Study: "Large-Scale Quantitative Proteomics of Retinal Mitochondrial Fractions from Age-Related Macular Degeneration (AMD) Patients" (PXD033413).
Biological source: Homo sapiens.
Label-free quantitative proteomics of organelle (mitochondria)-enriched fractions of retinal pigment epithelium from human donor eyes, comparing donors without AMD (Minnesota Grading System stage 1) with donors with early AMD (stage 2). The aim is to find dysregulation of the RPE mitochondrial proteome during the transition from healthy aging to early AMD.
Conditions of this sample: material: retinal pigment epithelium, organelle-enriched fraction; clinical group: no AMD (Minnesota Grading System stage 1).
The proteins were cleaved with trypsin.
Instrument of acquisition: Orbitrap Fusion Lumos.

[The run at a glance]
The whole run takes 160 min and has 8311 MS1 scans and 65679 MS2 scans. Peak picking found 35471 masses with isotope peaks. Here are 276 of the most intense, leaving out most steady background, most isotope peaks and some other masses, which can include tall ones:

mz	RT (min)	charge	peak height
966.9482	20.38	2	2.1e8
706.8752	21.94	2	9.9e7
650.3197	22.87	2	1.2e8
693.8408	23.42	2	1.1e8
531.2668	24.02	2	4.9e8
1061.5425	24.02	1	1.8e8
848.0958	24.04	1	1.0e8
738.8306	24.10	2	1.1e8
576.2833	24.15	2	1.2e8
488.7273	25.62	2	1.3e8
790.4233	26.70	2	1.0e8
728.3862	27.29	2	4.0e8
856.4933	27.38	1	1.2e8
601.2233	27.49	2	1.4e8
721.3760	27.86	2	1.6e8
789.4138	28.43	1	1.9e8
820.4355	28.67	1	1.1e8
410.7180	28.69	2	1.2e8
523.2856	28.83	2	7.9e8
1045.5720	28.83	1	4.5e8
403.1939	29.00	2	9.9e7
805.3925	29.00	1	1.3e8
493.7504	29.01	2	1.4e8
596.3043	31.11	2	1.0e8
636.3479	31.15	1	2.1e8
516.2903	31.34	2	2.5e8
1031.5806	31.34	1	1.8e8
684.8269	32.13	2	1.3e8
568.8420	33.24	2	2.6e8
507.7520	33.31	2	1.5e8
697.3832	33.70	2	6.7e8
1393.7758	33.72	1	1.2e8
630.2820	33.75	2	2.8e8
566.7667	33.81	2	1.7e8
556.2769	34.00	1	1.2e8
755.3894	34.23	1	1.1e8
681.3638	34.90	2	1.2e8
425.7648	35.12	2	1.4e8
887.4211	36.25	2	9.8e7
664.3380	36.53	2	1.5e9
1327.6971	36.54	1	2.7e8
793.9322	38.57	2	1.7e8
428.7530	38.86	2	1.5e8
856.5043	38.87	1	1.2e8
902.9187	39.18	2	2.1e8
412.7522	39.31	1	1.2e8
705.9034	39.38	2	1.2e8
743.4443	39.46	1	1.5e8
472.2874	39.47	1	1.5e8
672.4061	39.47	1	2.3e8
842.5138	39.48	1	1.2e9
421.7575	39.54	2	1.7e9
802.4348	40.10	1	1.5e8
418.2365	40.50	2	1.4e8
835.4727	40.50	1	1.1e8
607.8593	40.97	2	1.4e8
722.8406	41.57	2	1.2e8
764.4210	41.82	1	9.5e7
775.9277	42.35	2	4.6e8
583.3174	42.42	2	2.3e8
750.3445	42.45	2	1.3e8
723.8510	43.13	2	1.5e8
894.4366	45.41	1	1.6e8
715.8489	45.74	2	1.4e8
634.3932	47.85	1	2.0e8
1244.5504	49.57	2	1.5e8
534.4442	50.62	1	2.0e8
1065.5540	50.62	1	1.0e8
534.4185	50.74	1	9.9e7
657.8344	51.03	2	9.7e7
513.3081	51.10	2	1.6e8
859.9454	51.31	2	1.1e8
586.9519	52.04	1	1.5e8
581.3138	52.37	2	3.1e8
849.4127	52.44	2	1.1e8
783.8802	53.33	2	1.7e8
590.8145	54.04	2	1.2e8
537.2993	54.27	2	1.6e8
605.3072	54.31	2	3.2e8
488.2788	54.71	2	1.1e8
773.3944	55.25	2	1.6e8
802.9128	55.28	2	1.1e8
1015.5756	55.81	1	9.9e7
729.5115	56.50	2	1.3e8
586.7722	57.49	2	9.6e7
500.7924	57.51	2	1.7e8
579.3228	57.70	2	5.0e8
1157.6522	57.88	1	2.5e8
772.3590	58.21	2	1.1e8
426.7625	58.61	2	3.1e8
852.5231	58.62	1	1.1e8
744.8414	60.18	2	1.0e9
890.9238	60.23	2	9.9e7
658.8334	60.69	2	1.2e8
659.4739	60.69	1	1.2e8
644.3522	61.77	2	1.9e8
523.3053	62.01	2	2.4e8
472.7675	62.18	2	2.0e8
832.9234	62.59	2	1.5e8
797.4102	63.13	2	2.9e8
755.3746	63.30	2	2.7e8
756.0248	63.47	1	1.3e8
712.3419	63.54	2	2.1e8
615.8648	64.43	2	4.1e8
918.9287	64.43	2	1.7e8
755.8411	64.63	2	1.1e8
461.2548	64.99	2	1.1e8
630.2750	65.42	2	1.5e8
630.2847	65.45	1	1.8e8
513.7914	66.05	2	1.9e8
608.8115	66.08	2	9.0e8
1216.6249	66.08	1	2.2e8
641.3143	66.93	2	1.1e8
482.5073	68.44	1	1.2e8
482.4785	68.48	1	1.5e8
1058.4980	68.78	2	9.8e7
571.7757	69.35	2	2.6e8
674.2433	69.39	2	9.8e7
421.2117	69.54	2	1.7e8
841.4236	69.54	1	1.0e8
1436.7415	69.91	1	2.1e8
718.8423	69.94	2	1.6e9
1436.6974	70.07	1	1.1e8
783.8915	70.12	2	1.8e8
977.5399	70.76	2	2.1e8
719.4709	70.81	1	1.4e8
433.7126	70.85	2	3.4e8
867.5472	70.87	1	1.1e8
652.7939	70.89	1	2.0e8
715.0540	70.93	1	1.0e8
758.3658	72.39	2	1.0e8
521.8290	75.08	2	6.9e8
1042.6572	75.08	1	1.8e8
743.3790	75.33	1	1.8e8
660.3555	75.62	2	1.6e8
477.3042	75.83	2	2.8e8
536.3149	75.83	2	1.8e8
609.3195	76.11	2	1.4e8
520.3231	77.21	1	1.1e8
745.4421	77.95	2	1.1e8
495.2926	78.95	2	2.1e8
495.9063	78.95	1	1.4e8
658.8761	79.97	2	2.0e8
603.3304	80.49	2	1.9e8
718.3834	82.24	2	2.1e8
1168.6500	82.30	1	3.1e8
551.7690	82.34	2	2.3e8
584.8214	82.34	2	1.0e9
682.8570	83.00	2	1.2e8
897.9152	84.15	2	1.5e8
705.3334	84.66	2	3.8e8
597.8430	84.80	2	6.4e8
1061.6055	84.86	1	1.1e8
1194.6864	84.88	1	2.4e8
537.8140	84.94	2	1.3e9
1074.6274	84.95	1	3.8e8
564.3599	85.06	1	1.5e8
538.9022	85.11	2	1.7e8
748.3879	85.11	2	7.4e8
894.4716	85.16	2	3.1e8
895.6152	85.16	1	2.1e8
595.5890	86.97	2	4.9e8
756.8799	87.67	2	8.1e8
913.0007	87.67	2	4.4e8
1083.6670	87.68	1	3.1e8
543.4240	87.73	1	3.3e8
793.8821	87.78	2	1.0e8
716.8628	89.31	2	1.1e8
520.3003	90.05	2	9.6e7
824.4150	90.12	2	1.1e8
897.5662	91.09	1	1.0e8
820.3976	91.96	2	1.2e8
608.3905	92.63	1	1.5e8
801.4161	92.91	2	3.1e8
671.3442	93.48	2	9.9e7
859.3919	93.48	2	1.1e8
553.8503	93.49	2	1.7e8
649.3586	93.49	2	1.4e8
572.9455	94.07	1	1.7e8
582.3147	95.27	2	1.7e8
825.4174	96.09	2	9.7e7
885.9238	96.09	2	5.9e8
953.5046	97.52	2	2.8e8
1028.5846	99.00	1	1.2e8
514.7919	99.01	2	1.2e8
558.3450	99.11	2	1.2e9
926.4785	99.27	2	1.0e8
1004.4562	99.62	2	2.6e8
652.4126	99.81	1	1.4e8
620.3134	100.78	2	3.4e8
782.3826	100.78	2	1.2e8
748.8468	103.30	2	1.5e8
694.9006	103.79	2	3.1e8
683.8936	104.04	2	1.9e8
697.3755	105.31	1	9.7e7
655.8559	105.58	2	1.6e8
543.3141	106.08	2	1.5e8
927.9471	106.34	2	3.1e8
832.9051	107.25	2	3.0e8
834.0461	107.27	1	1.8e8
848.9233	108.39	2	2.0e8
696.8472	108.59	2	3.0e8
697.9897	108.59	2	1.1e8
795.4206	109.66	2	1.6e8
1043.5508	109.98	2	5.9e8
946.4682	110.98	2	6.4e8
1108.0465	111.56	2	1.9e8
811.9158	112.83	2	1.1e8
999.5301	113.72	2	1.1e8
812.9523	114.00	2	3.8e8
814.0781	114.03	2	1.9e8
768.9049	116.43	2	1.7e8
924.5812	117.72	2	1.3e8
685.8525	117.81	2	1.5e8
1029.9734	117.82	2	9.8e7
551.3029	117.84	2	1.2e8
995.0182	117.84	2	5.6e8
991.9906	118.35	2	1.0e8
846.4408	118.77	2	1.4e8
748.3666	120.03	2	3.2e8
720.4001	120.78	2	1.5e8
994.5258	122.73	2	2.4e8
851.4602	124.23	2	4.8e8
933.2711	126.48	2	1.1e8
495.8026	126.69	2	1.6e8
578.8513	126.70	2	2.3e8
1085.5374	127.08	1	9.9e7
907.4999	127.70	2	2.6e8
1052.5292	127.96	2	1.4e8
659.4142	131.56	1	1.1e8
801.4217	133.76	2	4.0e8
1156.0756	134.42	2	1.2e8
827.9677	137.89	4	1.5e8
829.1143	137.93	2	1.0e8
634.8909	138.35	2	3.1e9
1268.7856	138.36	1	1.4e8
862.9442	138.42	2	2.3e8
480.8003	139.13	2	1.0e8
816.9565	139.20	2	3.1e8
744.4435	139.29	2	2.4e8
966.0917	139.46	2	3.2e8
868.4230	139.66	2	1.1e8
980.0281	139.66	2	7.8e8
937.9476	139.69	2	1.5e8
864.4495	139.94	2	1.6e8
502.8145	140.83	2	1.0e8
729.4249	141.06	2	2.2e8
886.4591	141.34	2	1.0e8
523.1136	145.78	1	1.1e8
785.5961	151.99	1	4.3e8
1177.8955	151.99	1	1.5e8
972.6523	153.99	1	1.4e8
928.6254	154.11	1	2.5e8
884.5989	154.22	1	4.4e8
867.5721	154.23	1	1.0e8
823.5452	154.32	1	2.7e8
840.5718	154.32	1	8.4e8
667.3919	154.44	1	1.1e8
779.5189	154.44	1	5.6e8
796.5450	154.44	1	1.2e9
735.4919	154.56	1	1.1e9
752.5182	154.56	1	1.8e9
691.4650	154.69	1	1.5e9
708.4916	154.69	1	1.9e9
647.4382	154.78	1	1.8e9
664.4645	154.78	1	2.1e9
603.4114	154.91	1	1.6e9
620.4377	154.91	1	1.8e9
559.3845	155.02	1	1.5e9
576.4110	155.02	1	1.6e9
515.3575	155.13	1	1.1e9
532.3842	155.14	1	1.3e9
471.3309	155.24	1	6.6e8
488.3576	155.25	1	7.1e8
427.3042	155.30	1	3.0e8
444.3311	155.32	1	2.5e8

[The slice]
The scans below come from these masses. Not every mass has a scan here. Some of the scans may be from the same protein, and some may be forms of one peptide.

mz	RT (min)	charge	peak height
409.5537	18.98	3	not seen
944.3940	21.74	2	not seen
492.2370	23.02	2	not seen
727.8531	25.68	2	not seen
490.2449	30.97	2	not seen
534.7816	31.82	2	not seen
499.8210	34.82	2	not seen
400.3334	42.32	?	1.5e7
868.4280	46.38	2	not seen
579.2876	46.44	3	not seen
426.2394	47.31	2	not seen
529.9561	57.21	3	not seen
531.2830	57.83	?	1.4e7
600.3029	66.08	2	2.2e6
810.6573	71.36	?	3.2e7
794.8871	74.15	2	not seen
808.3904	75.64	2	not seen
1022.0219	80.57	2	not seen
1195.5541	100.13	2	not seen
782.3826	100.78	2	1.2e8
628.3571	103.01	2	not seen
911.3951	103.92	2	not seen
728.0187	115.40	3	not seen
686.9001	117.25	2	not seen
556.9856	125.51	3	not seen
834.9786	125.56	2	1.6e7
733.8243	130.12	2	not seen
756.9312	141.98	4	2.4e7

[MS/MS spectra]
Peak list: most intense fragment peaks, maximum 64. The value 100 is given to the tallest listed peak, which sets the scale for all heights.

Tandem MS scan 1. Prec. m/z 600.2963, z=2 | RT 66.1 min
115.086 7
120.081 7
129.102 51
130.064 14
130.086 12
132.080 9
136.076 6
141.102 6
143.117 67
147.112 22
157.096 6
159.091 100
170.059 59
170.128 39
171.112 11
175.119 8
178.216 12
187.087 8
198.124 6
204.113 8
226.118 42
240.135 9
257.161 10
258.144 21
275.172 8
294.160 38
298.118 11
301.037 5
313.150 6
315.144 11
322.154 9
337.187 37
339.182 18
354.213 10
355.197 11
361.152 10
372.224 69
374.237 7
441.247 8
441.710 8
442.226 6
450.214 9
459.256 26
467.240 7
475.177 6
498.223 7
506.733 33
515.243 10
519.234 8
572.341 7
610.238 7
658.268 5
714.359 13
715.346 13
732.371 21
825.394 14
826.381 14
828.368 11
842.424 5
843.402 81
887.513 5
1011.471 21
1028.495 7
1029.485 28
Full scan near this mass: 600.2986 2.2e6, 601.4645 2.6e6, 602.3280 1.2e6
Match: GIWQ(-nh3)C(cam)LSPQK
Confidence in the match: 75%
Peak annotations: y1-H2O at 129.102 | y1-NH3 at 130.086 | a2 at 143.117 | y1 at 147.112 | W immonium at 159.091 | b2 at 171.112 | int PQ-CO at 198.124 | int PQ at 226.118 | y2-H2O at 257.161 | y2-NH3 at 258.144 | y2 at 275.172 | int WQ(-nh3) at 298.118 | int SPQ at 313.150 | b3-H2O at 339.182 | y3-H2O at 354.213 | y3-NH3 at 355.197 | int C(cam)LS at 361.152 | y3 at 372.224 | y4-H2O at 441.247 | y4-NH3 at 442.226 | b4-H2O at 450.214 | y4 at 459.256 | y8-NH3(2+) at 506.733 | y8(2+) at 515.243 | y5 at 572.341 | b5-H2O at 610.238 | y6-H2O at 714.359 | y6-NH3 at 715.346 | y6 at 732.371 | y7-H2O at 825.394 | y7-NH3 at 826.381 | b7 at 828.368 | y7 at 843.402 | y8-H2O at 1011.471 | y8 at 1029.485

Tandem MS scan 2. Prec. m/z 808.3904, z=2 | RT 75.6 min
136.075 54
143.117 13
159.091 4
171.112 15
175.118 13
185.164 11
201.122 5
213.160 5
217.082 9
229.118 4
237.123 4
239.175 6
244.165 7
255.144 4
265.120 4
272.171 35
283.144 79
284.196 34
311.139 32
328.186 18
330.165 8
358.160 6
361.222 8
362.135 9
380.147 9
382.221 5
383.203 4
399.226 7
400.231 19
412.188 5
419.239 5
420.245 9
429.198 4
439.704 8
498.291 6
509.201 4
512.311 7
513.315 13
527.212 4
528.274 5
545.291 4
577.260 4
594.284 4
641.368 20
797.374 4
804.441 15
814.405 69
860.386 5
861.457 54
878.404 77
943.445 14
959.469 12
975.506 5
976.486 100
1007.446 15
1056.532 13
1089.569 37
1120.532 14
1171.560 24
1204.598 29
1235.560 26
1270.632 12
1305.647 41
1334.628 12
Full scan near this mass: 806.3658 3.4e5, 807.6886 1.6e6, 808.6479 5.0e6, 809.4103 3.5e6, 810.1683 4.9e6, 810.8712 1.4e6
Match: FYTDLN(deam)GYQIQPR
Confidence in the match: 99%
Peak annotations: Y immonium at 136.075 | y1 at 175.118 | int DL-CO at 201.122 | int TD at 217.082 | int DL at 229.118 | int YT-CO at 237.123 | y2-NH3 at 255.144 | int YT at 265.120 | y2 at 272.171 | a2 at 283.144 | b2 at 311.139 | int TDL at 330.165 | int YTD-H2O at 362.135 | int YTD at 380.147 | y3-H2O at 382.221 | y3-NH3 at 383.203 | y3 at 400.231 | b3 at 412.188 | b4-H2O at 509.201 | y4 at 513.315 | b4 at 527.212 | y9(2+) at 545.291 | y10-NH3(2+) at 594.284 | y5 at 641.368 | y6 at 804.441 | y7 at 861.457 | y8-NH3 at 959.469 | y8 at 976.486 | y9 at 1089.569 | y10 at 1204.598 | y11 at 1305.647

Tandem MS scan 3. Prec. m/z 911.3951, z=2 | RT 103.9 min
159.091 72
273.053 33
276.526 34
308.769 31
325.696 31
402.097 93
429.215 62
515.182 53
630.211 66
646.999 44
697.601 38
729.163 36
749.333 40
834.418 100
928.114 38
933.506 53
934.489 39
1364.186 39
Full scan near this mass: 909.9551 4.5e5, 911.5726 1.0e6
Match: C(pyrocam)EELDMQVTTLQDEK
Confidence in the match: 40%
Peak annotations: b2 at 273.053 | b3 at 402.097 | b4 at 515.182 | b5 at 630.211 | y7 at 834.418 | y8 at 933.506

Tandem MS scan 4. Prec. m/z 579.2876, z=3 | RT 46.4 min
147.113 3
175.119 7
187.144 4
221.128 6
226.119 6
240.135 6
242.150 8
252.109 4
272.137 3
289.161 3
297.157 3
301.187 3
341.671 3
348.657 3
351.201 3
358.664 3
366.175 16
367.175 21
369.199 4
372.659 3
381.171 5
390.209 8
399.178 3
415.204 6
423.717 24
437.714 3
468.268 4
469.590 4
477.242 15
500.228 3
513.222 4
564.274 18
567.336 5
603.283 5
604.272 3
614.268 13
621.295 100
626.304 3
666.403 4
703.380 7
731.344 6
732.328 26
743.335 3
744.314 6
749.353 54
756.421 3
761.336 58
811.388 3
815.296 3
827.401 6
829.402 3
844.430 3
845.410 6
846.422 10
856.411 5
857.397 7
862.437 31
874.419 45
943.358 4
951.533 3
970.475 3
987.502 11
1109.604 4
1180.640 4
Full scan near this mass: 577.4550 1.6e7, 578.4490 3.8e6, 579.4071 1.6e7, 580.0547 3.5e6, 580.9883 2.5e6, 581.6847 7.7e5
Match: TFNHNFILQGSSTNR
Confidence in the match: 99%
Peak annotations: y1 at 175.119 | a2 at 221.128 | int LQ at 242.150 | int NH at 252.109 | y2-NH3 at 272.137 | y2 at 289.161 | y7-H2O(2+) at 366.175 | b6-NH3(2+) at 372.659 | b6(2+) at 381.171 | y3 at 390.209 | int FNH at 399.178 | b7(2+) at 437.714 | y4 at 477.242 | b4 at 500.228 | int FNHN at 513.222 | y5 at 564.274 | y6-H2O at 603.283 | y6-NH3 at 604.272 | b5 at 614.268 | y6 at 621.295 | y7-H2O at 731.344 | y7-NH3 at 732.328 | b6-NH3 at 744.314 | y7 at 749.353 | b6 at 761.336 | y8-H2O at 844.430 | y8-NH3 at 845.410 | a7 at 846.422 | b7-H2O at 856.411 | b7-NH3 at 857.397 | y8 at 862.437 | b7 at 874.419 | b8-NH3 at 970.475 | b8 at 987.502

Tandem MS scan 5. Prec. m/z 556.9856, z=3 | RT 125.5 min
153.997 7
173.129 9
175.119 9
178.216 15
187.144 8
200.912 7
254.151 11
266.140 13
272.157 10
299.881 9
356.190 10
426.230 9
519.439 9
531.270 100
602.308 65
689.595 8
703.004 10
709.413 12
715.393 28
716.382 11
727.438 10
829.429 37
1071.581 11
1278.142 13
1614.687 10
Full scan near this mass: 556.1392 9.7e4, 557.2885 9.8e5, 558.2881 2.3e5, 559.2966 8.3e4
Match: ISALTIAGLNIAPC(cam)VR
Confidence in the match: 90%
Peak annotations: a2 at 173.129 | y1 at 175.119 | b3-H2O at 254.151 | y4(2+) at 266.140 | b3 at 272.157 | y4 at 531.270 | y5 at 602.308 | y6 at 715.393 | b8 at 727.438 | y7 at 829.429

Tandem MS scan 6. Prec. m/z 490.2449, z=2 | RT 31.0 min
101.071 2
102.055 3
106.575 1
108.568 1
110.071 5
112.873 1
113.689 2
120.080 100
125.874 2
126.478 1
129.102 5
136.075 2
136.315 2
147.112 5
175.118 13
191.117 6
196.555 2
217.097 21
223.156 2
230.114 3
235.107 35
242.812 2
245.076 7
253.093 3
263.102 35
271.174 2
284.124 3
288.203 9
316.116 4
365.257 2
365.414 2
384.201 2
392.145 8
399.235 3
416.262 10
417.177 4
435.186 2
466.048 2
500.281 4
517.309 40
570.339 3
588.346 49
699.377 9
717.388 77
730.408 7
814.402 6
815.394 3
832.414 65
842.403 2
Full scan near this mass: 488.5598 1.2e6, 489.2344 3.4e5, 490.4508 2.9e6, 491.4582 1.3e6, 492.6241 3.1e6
Match: FDEATQLR
Confidence in the match: 99%
Peak annotations: Q immonium at 101.071 | E immonium at 102.055 | F immonium at 120.080 | y1 at 175.118 | int TQ at 230.114 | a2 at 235.107 | int DE at 245.076 | b2 at 263.102 | y2-NH3 at 271.174 | y2 at 288.203 | int DEA at 316.116 | b3 at 392.145 | y3-NH3 at 399.235 | y3 at 416.262 | y4-NH3 at 500.281 | y4 at 517.309 | y5-H2O at 570.339 | y5 at 588.346 | y6-H2O at 699.377 | y6 at 717.388 | y7-H2O at 814.402 | y7-NH3 at 815.394 | y7 at 832.414

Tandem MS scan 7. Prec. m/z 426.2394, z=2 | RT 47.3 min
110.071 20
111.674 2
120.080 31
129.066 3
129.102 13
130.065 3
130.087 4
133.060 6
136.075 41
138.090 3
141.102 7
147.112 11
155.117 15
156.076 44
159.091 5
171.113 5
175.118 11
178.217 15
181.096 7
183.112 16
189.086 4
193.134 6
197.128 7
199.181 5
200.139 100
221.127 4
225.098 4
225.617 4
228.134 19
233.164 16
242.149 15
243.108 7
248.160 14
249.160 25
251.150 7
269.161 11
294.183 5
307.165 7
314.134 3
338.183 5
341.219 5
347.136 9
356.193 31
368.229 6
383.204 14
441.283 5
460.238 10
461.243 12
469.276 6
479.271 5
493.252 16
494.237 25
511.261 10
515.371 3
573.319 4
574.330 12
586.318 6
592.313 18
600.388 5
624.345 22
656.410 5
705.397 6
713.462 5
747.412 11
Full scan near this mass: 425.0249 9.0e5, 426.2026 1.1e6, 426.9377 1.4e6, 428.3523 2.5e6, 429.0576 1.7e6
Match: NLLQNIH
Confidence in the match: 99%
Peak annotations: H immonium at 110.071 | y1 at 156.076 | a2 at 200.139 | b2 at 228.134 | y2-H2O at 251.150 | y2 at 269.161 | b3 at 341.219 | int LQN at 356.193 | y3 at 383.204 | a4 at 441.283 | b4 at 469.276 | y4-H2O at 493.252 | y4-NH3 at 494.237 | y4 at 511.261 | y5 at 624.345

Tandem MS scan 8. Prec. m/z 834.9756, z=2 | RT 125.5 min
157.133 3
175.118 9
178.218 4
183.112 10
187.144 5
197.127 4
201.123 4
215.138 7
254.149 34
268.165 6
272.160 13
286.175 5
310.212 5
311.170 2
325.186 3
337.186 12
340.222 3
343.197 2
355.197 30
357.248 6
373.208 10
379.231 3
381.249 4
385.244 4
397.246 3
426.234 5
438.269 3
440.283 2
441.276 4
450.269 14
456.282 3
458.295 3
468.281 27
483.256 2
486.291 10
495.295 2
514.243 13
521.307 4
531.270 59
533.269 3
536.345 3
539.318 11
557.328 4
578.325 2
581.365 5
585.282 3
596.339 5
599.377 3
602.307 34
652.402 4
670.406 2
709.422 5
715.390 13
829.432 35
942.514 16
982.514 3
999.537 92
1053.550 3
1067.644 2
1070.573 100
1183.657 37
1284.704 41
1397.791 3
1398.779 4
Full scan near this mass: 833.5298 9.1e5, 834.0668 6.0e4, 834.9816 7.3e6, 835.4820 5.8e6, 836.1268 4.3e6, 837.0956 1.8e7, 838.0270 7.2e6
The same neutral mass as scan 5, at another charge and at about the same time. Shared peaks include that scan's b3, y1, y4, y5, y6 and y7.
Match: ISALTIAGLNIAPC(cam)VR
Confidence in the match: 99%
Peak annotations: y1 at 175.118 | b2-H2O at 183.112 | int LT-CO at 187.144 | int LT-H2O at 197.127 | b2 at 201.123 | int LT at 215.138 | b3-H2O at 254.149 | int ALT-H2O at 268.165 | b3 at 272.160 | int ALT at 286.175 | int TIAG at 343.197 | a4 at 357.248 | int SALT at 373.208 | b4 at 385.244 | a5 at 458.295 | b5-H2O at 468.281 | b5 at 486.291 | y4-NH3 at 514.243 | y4 at 531.270 | b6-H2O at 581.365 | y5-NH3 at 585.282 | b6 at 599.377 | y5 at 602.307 | b7-H2O at 652.402 | b7 at 670.406 | b8-H2O at 709.422 | y6 at 715.390 | y7 at 829.432 | y8 at 942.514 | y9-NH3 at 982.514 | y9 at 999.537 | y10-NH3 at 1053.550 | b11 at 1067.644 | y10 at 1070.573 | y11 at 1183.657 | y12 at 1284.704 | y13 at 1397.791

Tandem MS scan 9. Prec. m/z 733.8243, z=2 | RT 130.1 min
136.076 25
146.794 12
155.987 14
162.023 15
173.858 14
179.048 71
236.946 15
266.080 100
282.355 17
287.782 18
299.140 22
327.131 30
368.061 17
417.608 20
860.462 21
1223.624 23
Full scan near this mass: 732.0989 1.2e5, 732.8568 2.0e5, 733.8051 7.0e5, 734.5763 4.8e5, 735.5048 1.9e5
Match: YYALC(cam)GFGGVLSC(cam)
Confidence in the match: 85%
Peak annotations: Y immonium at 136.076 | y1 at 179.048 | y2 at 266.080 | a2 at 299.140 | b2 at 327.131

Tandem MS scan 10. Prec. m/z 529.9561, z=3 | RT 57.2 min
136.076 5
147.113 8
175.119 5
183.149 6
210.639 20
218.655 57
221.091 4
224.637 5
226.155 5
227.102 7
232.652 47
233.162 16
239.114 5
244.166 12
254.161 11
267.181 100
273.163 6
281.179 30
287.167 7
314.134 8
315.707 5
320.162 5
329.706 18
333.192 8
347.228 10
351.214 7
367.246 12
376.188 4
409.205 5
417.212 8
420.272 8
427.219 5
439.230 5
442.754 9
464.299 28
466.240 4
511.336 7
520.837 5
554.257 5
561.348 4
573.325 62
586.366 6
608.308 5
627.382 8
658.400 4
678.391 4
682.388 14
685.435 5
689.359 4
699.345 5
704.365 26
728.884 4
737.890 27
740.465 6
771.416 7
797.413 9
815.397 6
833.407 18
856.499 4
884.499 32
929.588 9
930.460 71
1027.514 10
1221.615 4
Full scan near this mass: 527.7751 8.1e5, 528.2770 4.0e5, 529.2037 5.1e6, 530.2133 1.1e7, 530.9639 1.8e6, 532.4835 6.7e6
Match: LPRPPPPEMPESLK
Confidence in the match: 99%
Peak annotations: y1 at 147.113 | b3-H2O(2+) at 175.119 | a2 at 183.149 | int PE at 227.102 | b4(2+) at 232.652 | int PR at 254.161 | b5(2+) at 281.179 | y5(2+) at 287.167 | int PES at 314.134 | b6(2+) at 329.706 | y3 at 347.228 | int PRP at 351.214 | b3 at 367.246 | y7(2+) at 417.212 | int PESL at 427.219 | b8(2+) at 442.754 | b4 at 464.299 | b5 at 561.348 | y5 at 573.325 | b6 at 658.400 | y12(2+) at 689.359 | y6 at 704.365 | y13-H2O(2+) at 728.884 | y13(2+) at 737.890 | y7-H2O at 815.397 | y7 at 833.407 | a8 at 856.499 | b8 at 884.499 | y8 at 930.460 | y9 at 1027.514 | y11 at 1221.615

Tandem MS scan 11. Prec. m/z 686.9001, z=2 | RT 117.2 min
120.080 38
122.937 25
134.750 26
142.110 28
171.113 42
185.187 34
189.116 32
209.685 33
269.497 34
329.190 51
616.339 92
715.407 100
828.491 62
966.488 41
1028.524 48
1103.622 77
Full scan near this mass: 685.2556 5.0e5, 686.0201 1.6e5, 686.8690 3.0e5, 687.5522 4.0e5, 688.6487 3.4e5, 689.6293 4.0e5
Match: VAVFQLVSSLPGR
Confidence in the match: 99%
Peak annotations: F immonium at 120.080 | b2 at 171.113 | y3 at 329.190 | y6 at 616.339 | y7 at 715.407 | y8 at 828.491 | y10 at 1103.622

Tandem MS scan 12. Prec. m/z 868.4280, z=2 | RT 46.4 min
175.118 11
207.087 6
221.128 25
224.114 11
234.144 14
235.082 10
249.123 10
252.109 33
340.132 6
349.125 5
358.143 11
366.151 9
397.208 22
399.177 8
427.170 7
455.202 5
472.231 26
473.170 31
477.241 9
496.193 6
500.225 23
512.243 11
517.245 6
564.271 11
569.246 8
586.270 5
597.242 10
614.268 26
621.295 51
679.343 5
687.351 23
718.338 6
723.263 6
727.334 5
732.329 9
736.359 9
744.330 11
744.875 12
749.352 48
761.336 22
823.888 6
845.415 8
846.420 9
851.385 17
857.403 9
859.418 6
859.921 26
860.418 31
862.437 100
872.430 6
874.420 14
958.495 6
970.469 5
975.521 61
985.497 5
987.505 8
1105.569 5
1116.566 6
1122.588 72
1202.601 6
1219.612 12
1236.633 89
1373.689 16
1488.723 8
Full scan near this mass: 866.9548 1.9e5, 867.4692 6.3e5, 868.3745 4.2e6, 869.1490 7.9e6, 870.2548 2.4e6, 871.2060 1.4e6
The same neutral mass as scan 4, in a different charge state and at about the same time. Recurring here: that scan's b7, b8, y1, y4, y5, y6, y7 and y8.
Match: TFNHNFILQGSSTNR
Confidence in the match: 99%
Peak annotations: y1 at 175.118 | a2 at 221.128 | int NH-CO at 224.114 | b2 at 249.123 | int NH at 252.109 | int NHN at 366.151 | int FNH at 399.177 | a4 at 472.231 | y4 at 477.241 | b4 at 500.225 | y5 at 564.271 | a5 at 586.270 | b5-NH3 at 597.242 | b5 at 614.268 | y6 at 621.295 | y12(2+) at 687.351 | y7-NH3 at 732.329 | y7 at 749.352 | b6 at 761.336 | y8-NH3 at 845.415 | a7 at 846.420 | precursor-H2O(2+) at 859.418 | precursor-NH3(2+) at 859.921 | precursor-NH3(2+)+i at 860.418 | y8 at 862.437 | b7 at 874.420 | y9-NH3 at 958.495 | b8-NH3 at 970.469 | y9 at 975.521 | b8 at 987.505 | y10-NH3 at 1105.569 | y10 at 1122.588 | y11-NH3 at 1219.612 | y11 at 1236.633 | y12 at 1373.689

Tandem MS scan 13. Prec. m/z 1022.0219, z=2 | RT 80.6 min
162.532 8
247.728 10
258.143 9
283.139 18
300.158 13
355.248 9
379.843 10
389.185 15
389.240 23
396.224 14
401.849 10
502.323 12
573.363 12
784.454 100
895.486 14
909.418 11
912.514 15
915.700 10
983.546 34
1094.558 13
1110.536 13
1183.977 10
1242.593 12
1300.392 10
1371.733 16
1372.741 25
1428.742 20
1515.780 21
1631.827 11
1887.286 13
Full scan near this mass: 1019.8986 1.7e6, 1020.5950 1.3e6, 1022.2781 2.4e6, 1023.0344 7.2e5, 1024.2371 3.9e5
Match: IGIEDSGPYQAQPNAILEK
Confidence in the match: 99%
Peak annotations: y2-H2O at 258.143 | int PNA at 283.139 | y3 at 389.240 | int PNAI at 396.224 | y4 at 502.323 | y5 at 573.363 | y7 at 784.454 | y8-NH3 at 895.486 | y8 at 912.514 | y9 at 983.546 | y12 at 1371.733 | y12+i at 1372.741 | y13 at 1428.742 | y14 at 1515.780

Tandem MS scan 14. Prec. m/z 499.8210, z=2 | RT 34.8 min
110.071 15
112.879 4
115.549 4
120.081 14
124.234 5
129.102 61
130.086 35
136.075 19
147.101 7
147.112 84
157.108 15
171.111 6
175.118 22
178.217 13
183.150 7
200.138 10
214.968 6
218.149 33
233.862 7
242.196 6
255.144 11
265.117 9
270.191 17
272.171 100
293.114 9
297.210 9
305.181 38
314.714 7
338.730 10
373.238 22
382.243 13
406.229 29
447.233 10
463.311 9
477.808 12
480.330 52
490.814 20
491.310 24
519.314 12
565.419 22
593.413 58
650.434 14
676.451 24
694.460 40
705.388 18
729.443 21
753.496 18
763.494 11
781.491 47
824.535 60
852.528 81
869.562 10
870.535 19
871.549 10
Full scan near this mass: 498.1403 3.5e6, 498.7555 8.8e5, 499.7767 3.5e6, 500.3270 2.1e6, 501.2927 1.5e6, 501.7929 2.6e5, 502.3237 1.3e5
Match: RIPIITSAK
Confidence in the match: 99%
Peak annotations: y1-H2O at 129.102 | y1-NH3 at 130.086 | y1 at 147.112 | y2-H2O at 200.138 | y2 at 218.149 | a2 at 242.196 | b2 at 270.191 | b5(2+) at 297.210 | y3 at 305.181 | b6-H2O(2+) at 338.730 | b7-H2O(2+) at 382.243 | y4 at 406.229 | b4 at 480.330 | precursor-H2O(2+) at 490.814 | precursor-NH3(2+) at 491.310 | y5 at 519.314 | a5 at 565.419 | b5 at 593.413 | b6-H2O at 676.451 | b6 at 694.460 | y7 at 729.443 | a7 at 753.496 | b7 at 781.491 | a8 at 824.535 | b8 at 852.528

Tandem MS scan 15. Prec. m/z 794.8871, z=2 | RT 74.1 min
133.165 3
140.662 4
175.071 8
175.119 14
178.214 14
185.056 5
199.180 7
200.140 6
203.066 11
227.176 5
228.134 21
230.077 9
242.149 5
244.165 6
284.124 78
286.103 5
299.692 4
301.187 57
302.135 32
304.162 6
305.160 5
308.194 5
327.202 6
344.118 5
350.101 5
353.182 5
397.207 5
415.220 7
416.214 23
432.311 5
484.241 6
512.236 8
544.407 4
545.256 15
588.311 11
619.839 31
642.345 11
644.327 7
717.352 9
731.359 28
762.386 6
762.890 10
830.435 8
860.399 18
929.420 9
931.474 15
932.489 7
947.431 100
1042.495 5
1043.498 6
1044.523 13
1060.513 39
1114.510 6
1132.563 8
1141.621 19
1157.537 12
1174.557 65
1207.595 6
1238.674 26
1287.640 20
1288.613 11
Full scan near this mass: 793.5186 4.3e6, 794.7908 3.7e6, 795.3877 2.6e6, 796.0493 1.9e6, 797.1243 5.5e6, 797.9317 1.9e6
Match: DSVINLSESVEDGPK
Confidence in the match: 99%
Peak annotations: a2 at 175.071 | b2-H2O at 185.056 | int IN-CO at 200.140 | b2 at 203.066 | int IN at 228.134 | y2 at 244.165 | b3-H2O at 284.124 | y3 at 301.187 | b3 at 302.135 | int VIN at 327.202 | b4-H2O at 397.207 | b4 at 415.220 | y4 at 416.214 | b5-NH3 at 512.236 | y5 at 545.256 | b6 at 642.345 | y6 at 644.327 | y7 at 731.359 | y8 at 860.399 | y9-H2O at 929.420 | y9 at 947.431 | y10-H2O at 1042.495 | y10-NH3 at 1043.498 | b10 at 1044.523 | y10 at 1060.513 | y11-NH3 at 1157.537 | y11 at 1174.557 | y12 at 1287.640

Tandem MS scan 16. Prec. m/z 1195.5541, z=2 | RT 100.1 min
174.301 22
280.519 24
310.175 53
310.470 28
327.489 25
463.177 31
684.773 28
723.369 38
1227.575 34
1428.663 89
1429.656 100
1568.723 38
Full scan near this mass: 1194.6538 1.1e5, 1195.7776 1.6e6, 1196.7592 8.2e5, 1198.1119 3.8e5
Match: FDEATQLRGGSFENN(deam)WNIYK
Confidence in the match: 45%
Lower-ranked matches: FDEATQ(deam)LRGGSFENNWNIYK (prob. 5%); FDEATQLRGGSFEN(deam)NWNIYK (prob. 5%)
Peak annotations (best match): y2 at 310.175 | b4 at 463.177 | y5 at 723.369 | y12 at 1429.656 | y13-NH3 at 1568.723

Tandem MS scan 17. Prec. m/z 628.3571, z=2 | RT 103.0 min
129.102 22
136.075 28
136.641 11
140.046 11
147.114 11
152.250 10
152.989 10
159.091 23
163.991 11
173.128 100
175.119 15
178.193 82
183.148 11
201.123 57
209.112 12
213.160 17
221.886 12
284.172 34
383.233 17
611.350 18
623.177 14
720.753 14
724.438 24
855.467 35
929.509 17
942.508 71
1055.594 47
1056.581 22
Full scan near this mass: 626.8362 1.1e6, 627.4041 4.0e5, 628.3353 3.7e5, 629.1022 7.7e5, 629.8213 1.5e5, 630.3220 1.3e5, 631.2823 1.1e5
Match: SLLSMLVEVHK
Confidence in the match: 99%
Peak annotations: y1-H2O at 129.102 | y1 at 147.114 | a2 at 173.128 | b2 at 201.123 | int LV at 213.160 | y2 at 284.172 | y3 at 383.233 | y5 at 611.350 | y6 at 724.438 | y7 at 855.467 | y8 at 942.508 | y9 at 1055.594

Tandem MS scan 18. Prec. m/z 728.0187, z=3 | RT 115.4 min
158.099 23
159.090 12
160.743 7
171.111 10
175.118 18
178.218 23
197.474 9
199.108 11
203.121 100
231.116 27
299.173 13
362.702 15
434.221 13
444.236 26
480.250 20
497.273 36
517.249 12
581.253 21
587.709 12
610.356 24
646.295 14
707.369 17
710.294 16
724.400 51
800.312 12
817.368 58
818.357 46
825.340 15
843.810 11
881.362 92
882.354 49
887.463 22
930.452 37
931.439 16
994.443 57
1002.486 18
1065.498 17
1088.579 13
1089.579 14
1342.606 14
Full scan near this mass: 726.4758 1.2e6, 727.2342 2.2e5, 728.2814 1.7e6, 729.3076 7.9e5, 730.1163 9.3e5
Match: MVPTINAINYALGNEM(ox)VC(cam)R
Confidence in the match: 99%
Peak annotations: y1 at 175.118 | a2 at 203.121 | b2 at 231.116 | int INA at 299.173 | y3 at 434.221 | int PTINA at 497.273 | y4 at 581.253 | int PTINAI at 610.356 | y5-CH4SO at 646.295 | y5 at 710.294 | y7-CH4SO at 817.368 | y7 at 881.362 | y8-CH4SO at 930.452 | y8 at 994.443 | y9 at 1065.498 | y11 at 1342.606

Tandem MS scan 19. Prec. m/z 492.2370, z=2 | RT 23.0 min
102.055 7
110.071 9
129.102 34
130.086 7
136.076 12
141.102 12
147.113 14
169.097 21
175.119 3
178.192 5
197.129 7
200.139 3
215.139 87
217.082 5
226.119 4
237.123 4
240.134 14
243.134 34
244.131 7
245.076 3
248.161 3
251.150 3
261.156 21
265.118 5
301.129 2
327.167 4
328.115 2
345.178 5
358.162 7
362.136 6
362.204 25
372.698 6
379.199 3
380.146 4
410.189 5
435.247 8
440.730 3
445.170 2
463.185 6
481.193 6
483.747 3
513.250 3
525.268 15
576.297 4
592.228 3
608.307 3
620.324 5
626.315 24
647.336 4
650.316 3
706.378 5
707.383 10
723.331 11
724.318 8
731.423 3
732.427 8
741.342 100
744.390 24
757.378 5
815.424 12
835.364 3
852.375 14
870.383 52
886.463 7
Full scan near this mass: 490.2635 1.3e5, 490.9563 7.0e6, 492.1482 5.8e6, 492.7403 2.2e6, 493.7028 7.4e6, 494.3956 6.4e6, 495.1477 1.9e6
Match: LEDTYTNK
Confidence in the match: 99%
Peak annotations: E immonium at 102.055 | y1-H2O at 129.102 | y1-NH3 at 130.086 | Y immonium at 136.076 | y1 at 147.113 | a2 at 215.139 | int DT at 217.082 | int TY-CO at 237.123 | b2 at 243.134 | y2-NH3 at 244.131 | int ED at 245.076 | y2 at 261.156 | int TY at 265.118 | y3-NH3 at 345.178 | b3 at 358.162 | int DTY-H2O at 362.136 | y3 at 362.204 | int DTY at 380.146 | int DTYT at 481.193 | y4 at 525.268 | y5-H2O at 608.307 | y5 at 626.315 | y6-NH3 at 724.318 | y6 at 741.342 | y7-H2O at 852.375 | y7 at 870.383

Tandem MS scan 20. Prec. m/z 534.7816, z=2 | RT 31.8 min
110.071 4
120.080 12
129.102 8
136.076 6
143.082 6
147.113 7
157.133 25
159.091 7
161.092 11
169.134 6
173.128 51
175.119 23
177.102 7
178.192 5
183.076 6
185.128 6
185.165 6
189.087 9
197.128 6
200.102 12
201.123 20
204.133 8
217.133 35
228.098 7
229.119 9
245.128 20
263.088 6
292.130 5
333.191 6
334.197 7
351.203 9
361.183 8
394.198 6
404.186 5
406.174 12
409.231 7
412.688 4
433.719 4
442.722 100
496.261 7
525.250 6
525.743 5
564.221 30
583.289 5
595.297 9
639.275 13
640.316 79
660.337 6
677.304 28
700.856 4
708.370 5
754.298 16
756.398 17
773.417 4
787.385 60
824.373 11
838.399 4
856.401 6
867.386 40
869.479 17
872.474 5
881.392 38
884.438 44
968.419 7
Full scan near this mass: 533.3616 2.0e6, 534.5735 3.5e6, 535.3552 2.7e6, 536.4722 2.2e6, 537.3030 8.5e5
Match: ALPFGSSPHR
Confidence in the match: 99%
Peak annotations: H immonium at 110.071 | F immonium at 120.080 | a2 at 157.133 | y1 at 175.119 | b2 at 185.128 | int PF-CO at 217.133 | int PF at 245.128 | int FGS at 292.130 | y7(2+) at 394.198 | y3 at 409.231 | y8-H2O(2+) at 433.719 | y8(2+) at 442.722 | y4 at 496.261 | y5 at 583.289 | y6 at 640.316 | b7 at 660.337 | y7 at 787.385 | y8 at 884.438

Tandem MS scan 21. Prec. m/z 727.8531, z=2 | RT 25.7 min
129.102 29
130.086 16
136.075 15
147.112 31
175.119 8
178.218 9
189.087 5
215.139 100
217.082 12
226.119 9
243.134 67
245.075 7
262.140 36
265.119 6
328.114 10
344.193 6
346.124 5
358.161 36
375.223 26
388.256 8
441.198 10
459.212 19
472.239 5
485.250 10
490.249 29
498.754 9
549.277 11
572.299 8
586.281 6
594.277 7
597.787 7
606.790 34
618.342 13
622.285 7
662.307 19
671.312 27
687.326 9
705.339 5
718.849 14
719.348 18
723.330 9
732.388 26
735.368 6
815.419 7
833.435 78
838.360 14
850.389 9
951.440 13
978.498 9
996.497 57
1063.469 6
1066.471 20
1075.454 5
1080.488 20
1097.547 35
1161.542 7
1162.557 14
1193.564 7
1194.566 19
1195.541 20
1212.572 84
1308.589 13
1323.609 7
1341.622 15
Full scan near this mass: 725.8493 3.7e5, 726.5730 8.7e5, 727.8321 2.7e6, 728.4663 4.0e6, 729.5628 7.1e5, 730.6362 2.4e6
Compared with scan 19, this peptide measures about 471.23 Da heavier. Shared peaks include scan 19's b2, b3 and y1. Shifted by that mass: that scan's y2 to 732.388 (y6 here), y3 to 833.435 (y7 here), y4 to 996.497 (y8 here), y5 to 1097.547 (y9 here), y6 to 1212.572 (y10 here).
Match: LEDTYTNKDLDK
Confidence in the match: 99%
Peak annotations: y1-H2O at 129.102 | y1-NH3 at 130.086 | Y immonium at 136.075 | y1 at 147.112 | int DT-CO at 189.087 | a2 at 215.139 | int DT at 217.082 | b2 at 243.134 | int ED at 245.075 | y2 at 262.140 | int TY at 265.119 | int EDT-H2O at 328.114 | int TNK at 344.193 | int EDT at 346.124 | b3 at 358.161 | y3 at 375.223 | b4-H2O at 441.198 | b4 at 459.212 | y4-H2O at 472.239 | y4 at 490.249 | y8(2+) at 498.754 | y9(2+) at 549.277 | y10-H2O(2+) at 597.787 | y10(2+) at 606.790 | y5 at 618.342 | y11-H2O(2+) at 662.307 | y11(2+) at 671.312 | precursor-H2O(2+) at 718.849 | precursor-NH3(2+) at 719.348 | y6 at 732.388 | y7-H2O at 815.419 | y7 at 833.435 | y8-H2O at 978.498 | y8 at 996.497 | b9-NH3 at 1063.469 | b9 at 1080.488 | y9 at 1097.547 | b10 at 1193.564 | y10-H2O at 1194.566 | y10-NH3 at 1195.541 | y10 at 1212.572 | b11 at 1308.589 | y11-H2O at 1323.609 | y11 at 1341.622

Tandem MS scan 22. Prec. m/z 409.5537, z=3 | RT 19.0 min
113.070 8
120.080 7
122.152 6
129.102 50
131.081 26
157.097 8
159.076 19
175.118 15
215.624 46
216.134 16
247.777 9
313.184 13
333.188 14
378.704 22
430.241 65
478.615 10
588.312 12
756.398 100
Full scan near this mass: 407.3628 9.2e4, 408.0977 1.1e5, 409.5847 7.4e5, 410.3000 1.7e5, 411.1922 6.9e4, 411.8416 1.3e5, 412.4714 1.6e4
Match: ASPSKPASAPASR
Confidence in the match: 99%
Peak annotations: a2 at 131.081 | b2 at 159.076 | y1 at 175.118 | y4(2+) at 215.624 | int SK at 216.134 | int PSK at 313.184 | y3 at 333.188 | y8(2+) at 378.704 | y4 at 430.241 | y6 at 588.312 | y8 at 756.398

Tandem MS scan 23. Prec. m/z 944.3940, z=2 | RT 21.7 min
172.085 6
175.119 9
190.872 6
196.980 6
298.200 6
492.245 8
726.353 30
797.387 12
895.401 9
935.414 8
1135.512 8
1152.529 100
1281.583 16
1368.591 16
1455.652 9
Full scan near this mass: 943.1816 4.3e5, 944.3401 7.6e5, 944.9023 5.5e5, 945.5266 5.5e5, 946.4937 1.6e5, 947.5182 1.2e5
Match: ETSDSSEPEEAPHTTDR
Confidence in the match: 99%
Peak annotations: y1 at 175.119 | y4 at 492.245 | y6 at 726.353 | y7 at 797.387 | y10-NH3 at 1135.512 | y10 at 1152.529 | y11 at 1281.583 | y12 at 1368.591 | y13 at 1455.652

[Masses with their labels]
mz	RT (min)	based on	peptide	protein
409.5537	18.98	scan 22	ASPSKPASAPASR	MAP4
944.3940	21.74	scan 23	ETSDSSEPEEAPHTTDR	MYRIP
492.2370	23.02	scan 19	LEDTYTNK	HMGCS2
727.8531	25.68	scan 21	LEDTYTNKDLDK	HMGCS2
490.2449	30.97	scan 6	FDEATQLR	PFKL
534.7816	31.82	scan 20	ALPFGSSPHR	OSTM1
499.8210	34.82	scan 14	RIPIITSAK	MFAP3L (or a close relative)
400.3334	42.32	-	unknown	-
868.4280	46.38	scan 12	TFNHNFILQGSSTNR	MYRIP
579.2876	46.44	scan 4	TFNHNFILQGSSTNR	MYRIP
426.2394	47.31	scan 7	NLLQNIH	ERO1A
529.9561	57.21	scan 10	LPRPPPPEMPESLK	SLC25A3
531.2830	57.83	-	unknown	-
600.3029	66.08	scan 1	GIWQ(-nh3)C(cam)LSPQK (uncertain)	RGR, if the peptide is right
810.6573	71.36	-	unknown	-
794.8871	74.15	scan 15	DSVINLSESVEDGPK	MAN2A1
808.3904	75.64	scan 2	FYTDLN(deam)GYQIQPR	MAN2A1
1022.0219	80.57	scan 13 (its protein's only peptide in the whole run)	IGIEDSGPYQAQPNAILEK	CERS5 (rests on one peptide)
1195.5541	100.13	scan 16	FDEATQLRGGSFENN(deam)WNIYK (only a guess)	PFKL, if the peptide is right
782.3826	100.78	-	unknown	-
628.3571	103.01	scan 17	SLLSMLVEVHK	CPD
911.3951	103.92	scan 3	C(pyrocam)EELDMQVTTLQDEK (only a guess)	HOOK1, if the peptide is right
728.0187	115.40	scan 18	MVPTINAINYALGNEM(ox)VC(cam)R	RGR
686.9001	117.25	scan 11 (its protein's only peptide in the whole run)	VAVFQLVSSLPGR	TECPR2 (rests on one peptide)
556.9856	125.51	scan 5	ISALTIAGLNIAPC(cam)VR	MYRIP
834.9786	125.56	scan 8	ISALTIAGLNIAPC(cam)VR	MYRIP
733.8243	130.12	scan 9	YYALC(cam)GFGGVLSC(cam)	a variant or close relative of SLC25A3
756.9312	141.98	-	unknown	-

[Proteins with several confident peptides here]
- Scans 2 and 15: 2 peptides of Alpha-mannosidase 2 (MAN2A1, Q16706). These scans cover residues 74-88 and 892-904 of its 1144 residues.
- Scans 4, 5, 8, 12 and 23: 3 peptides of Rab effector MyRIP (MYRIP, Q8NFW9). These scans cover residues 506-522, 762-777 and 823-837 of its 859 residues.
- Scans 9 and 10: 2 peptides of Solute carrier family 25 member 3 (SLC25A3, Q00325) or of its close relatives.
- Scans 19 and 21: 2 peptides of Hydroxymethylglutaryl-CoA synthase, mitochondrial (HMGCS2, P54868). These scans cover residues 343-354 of its 508 residues.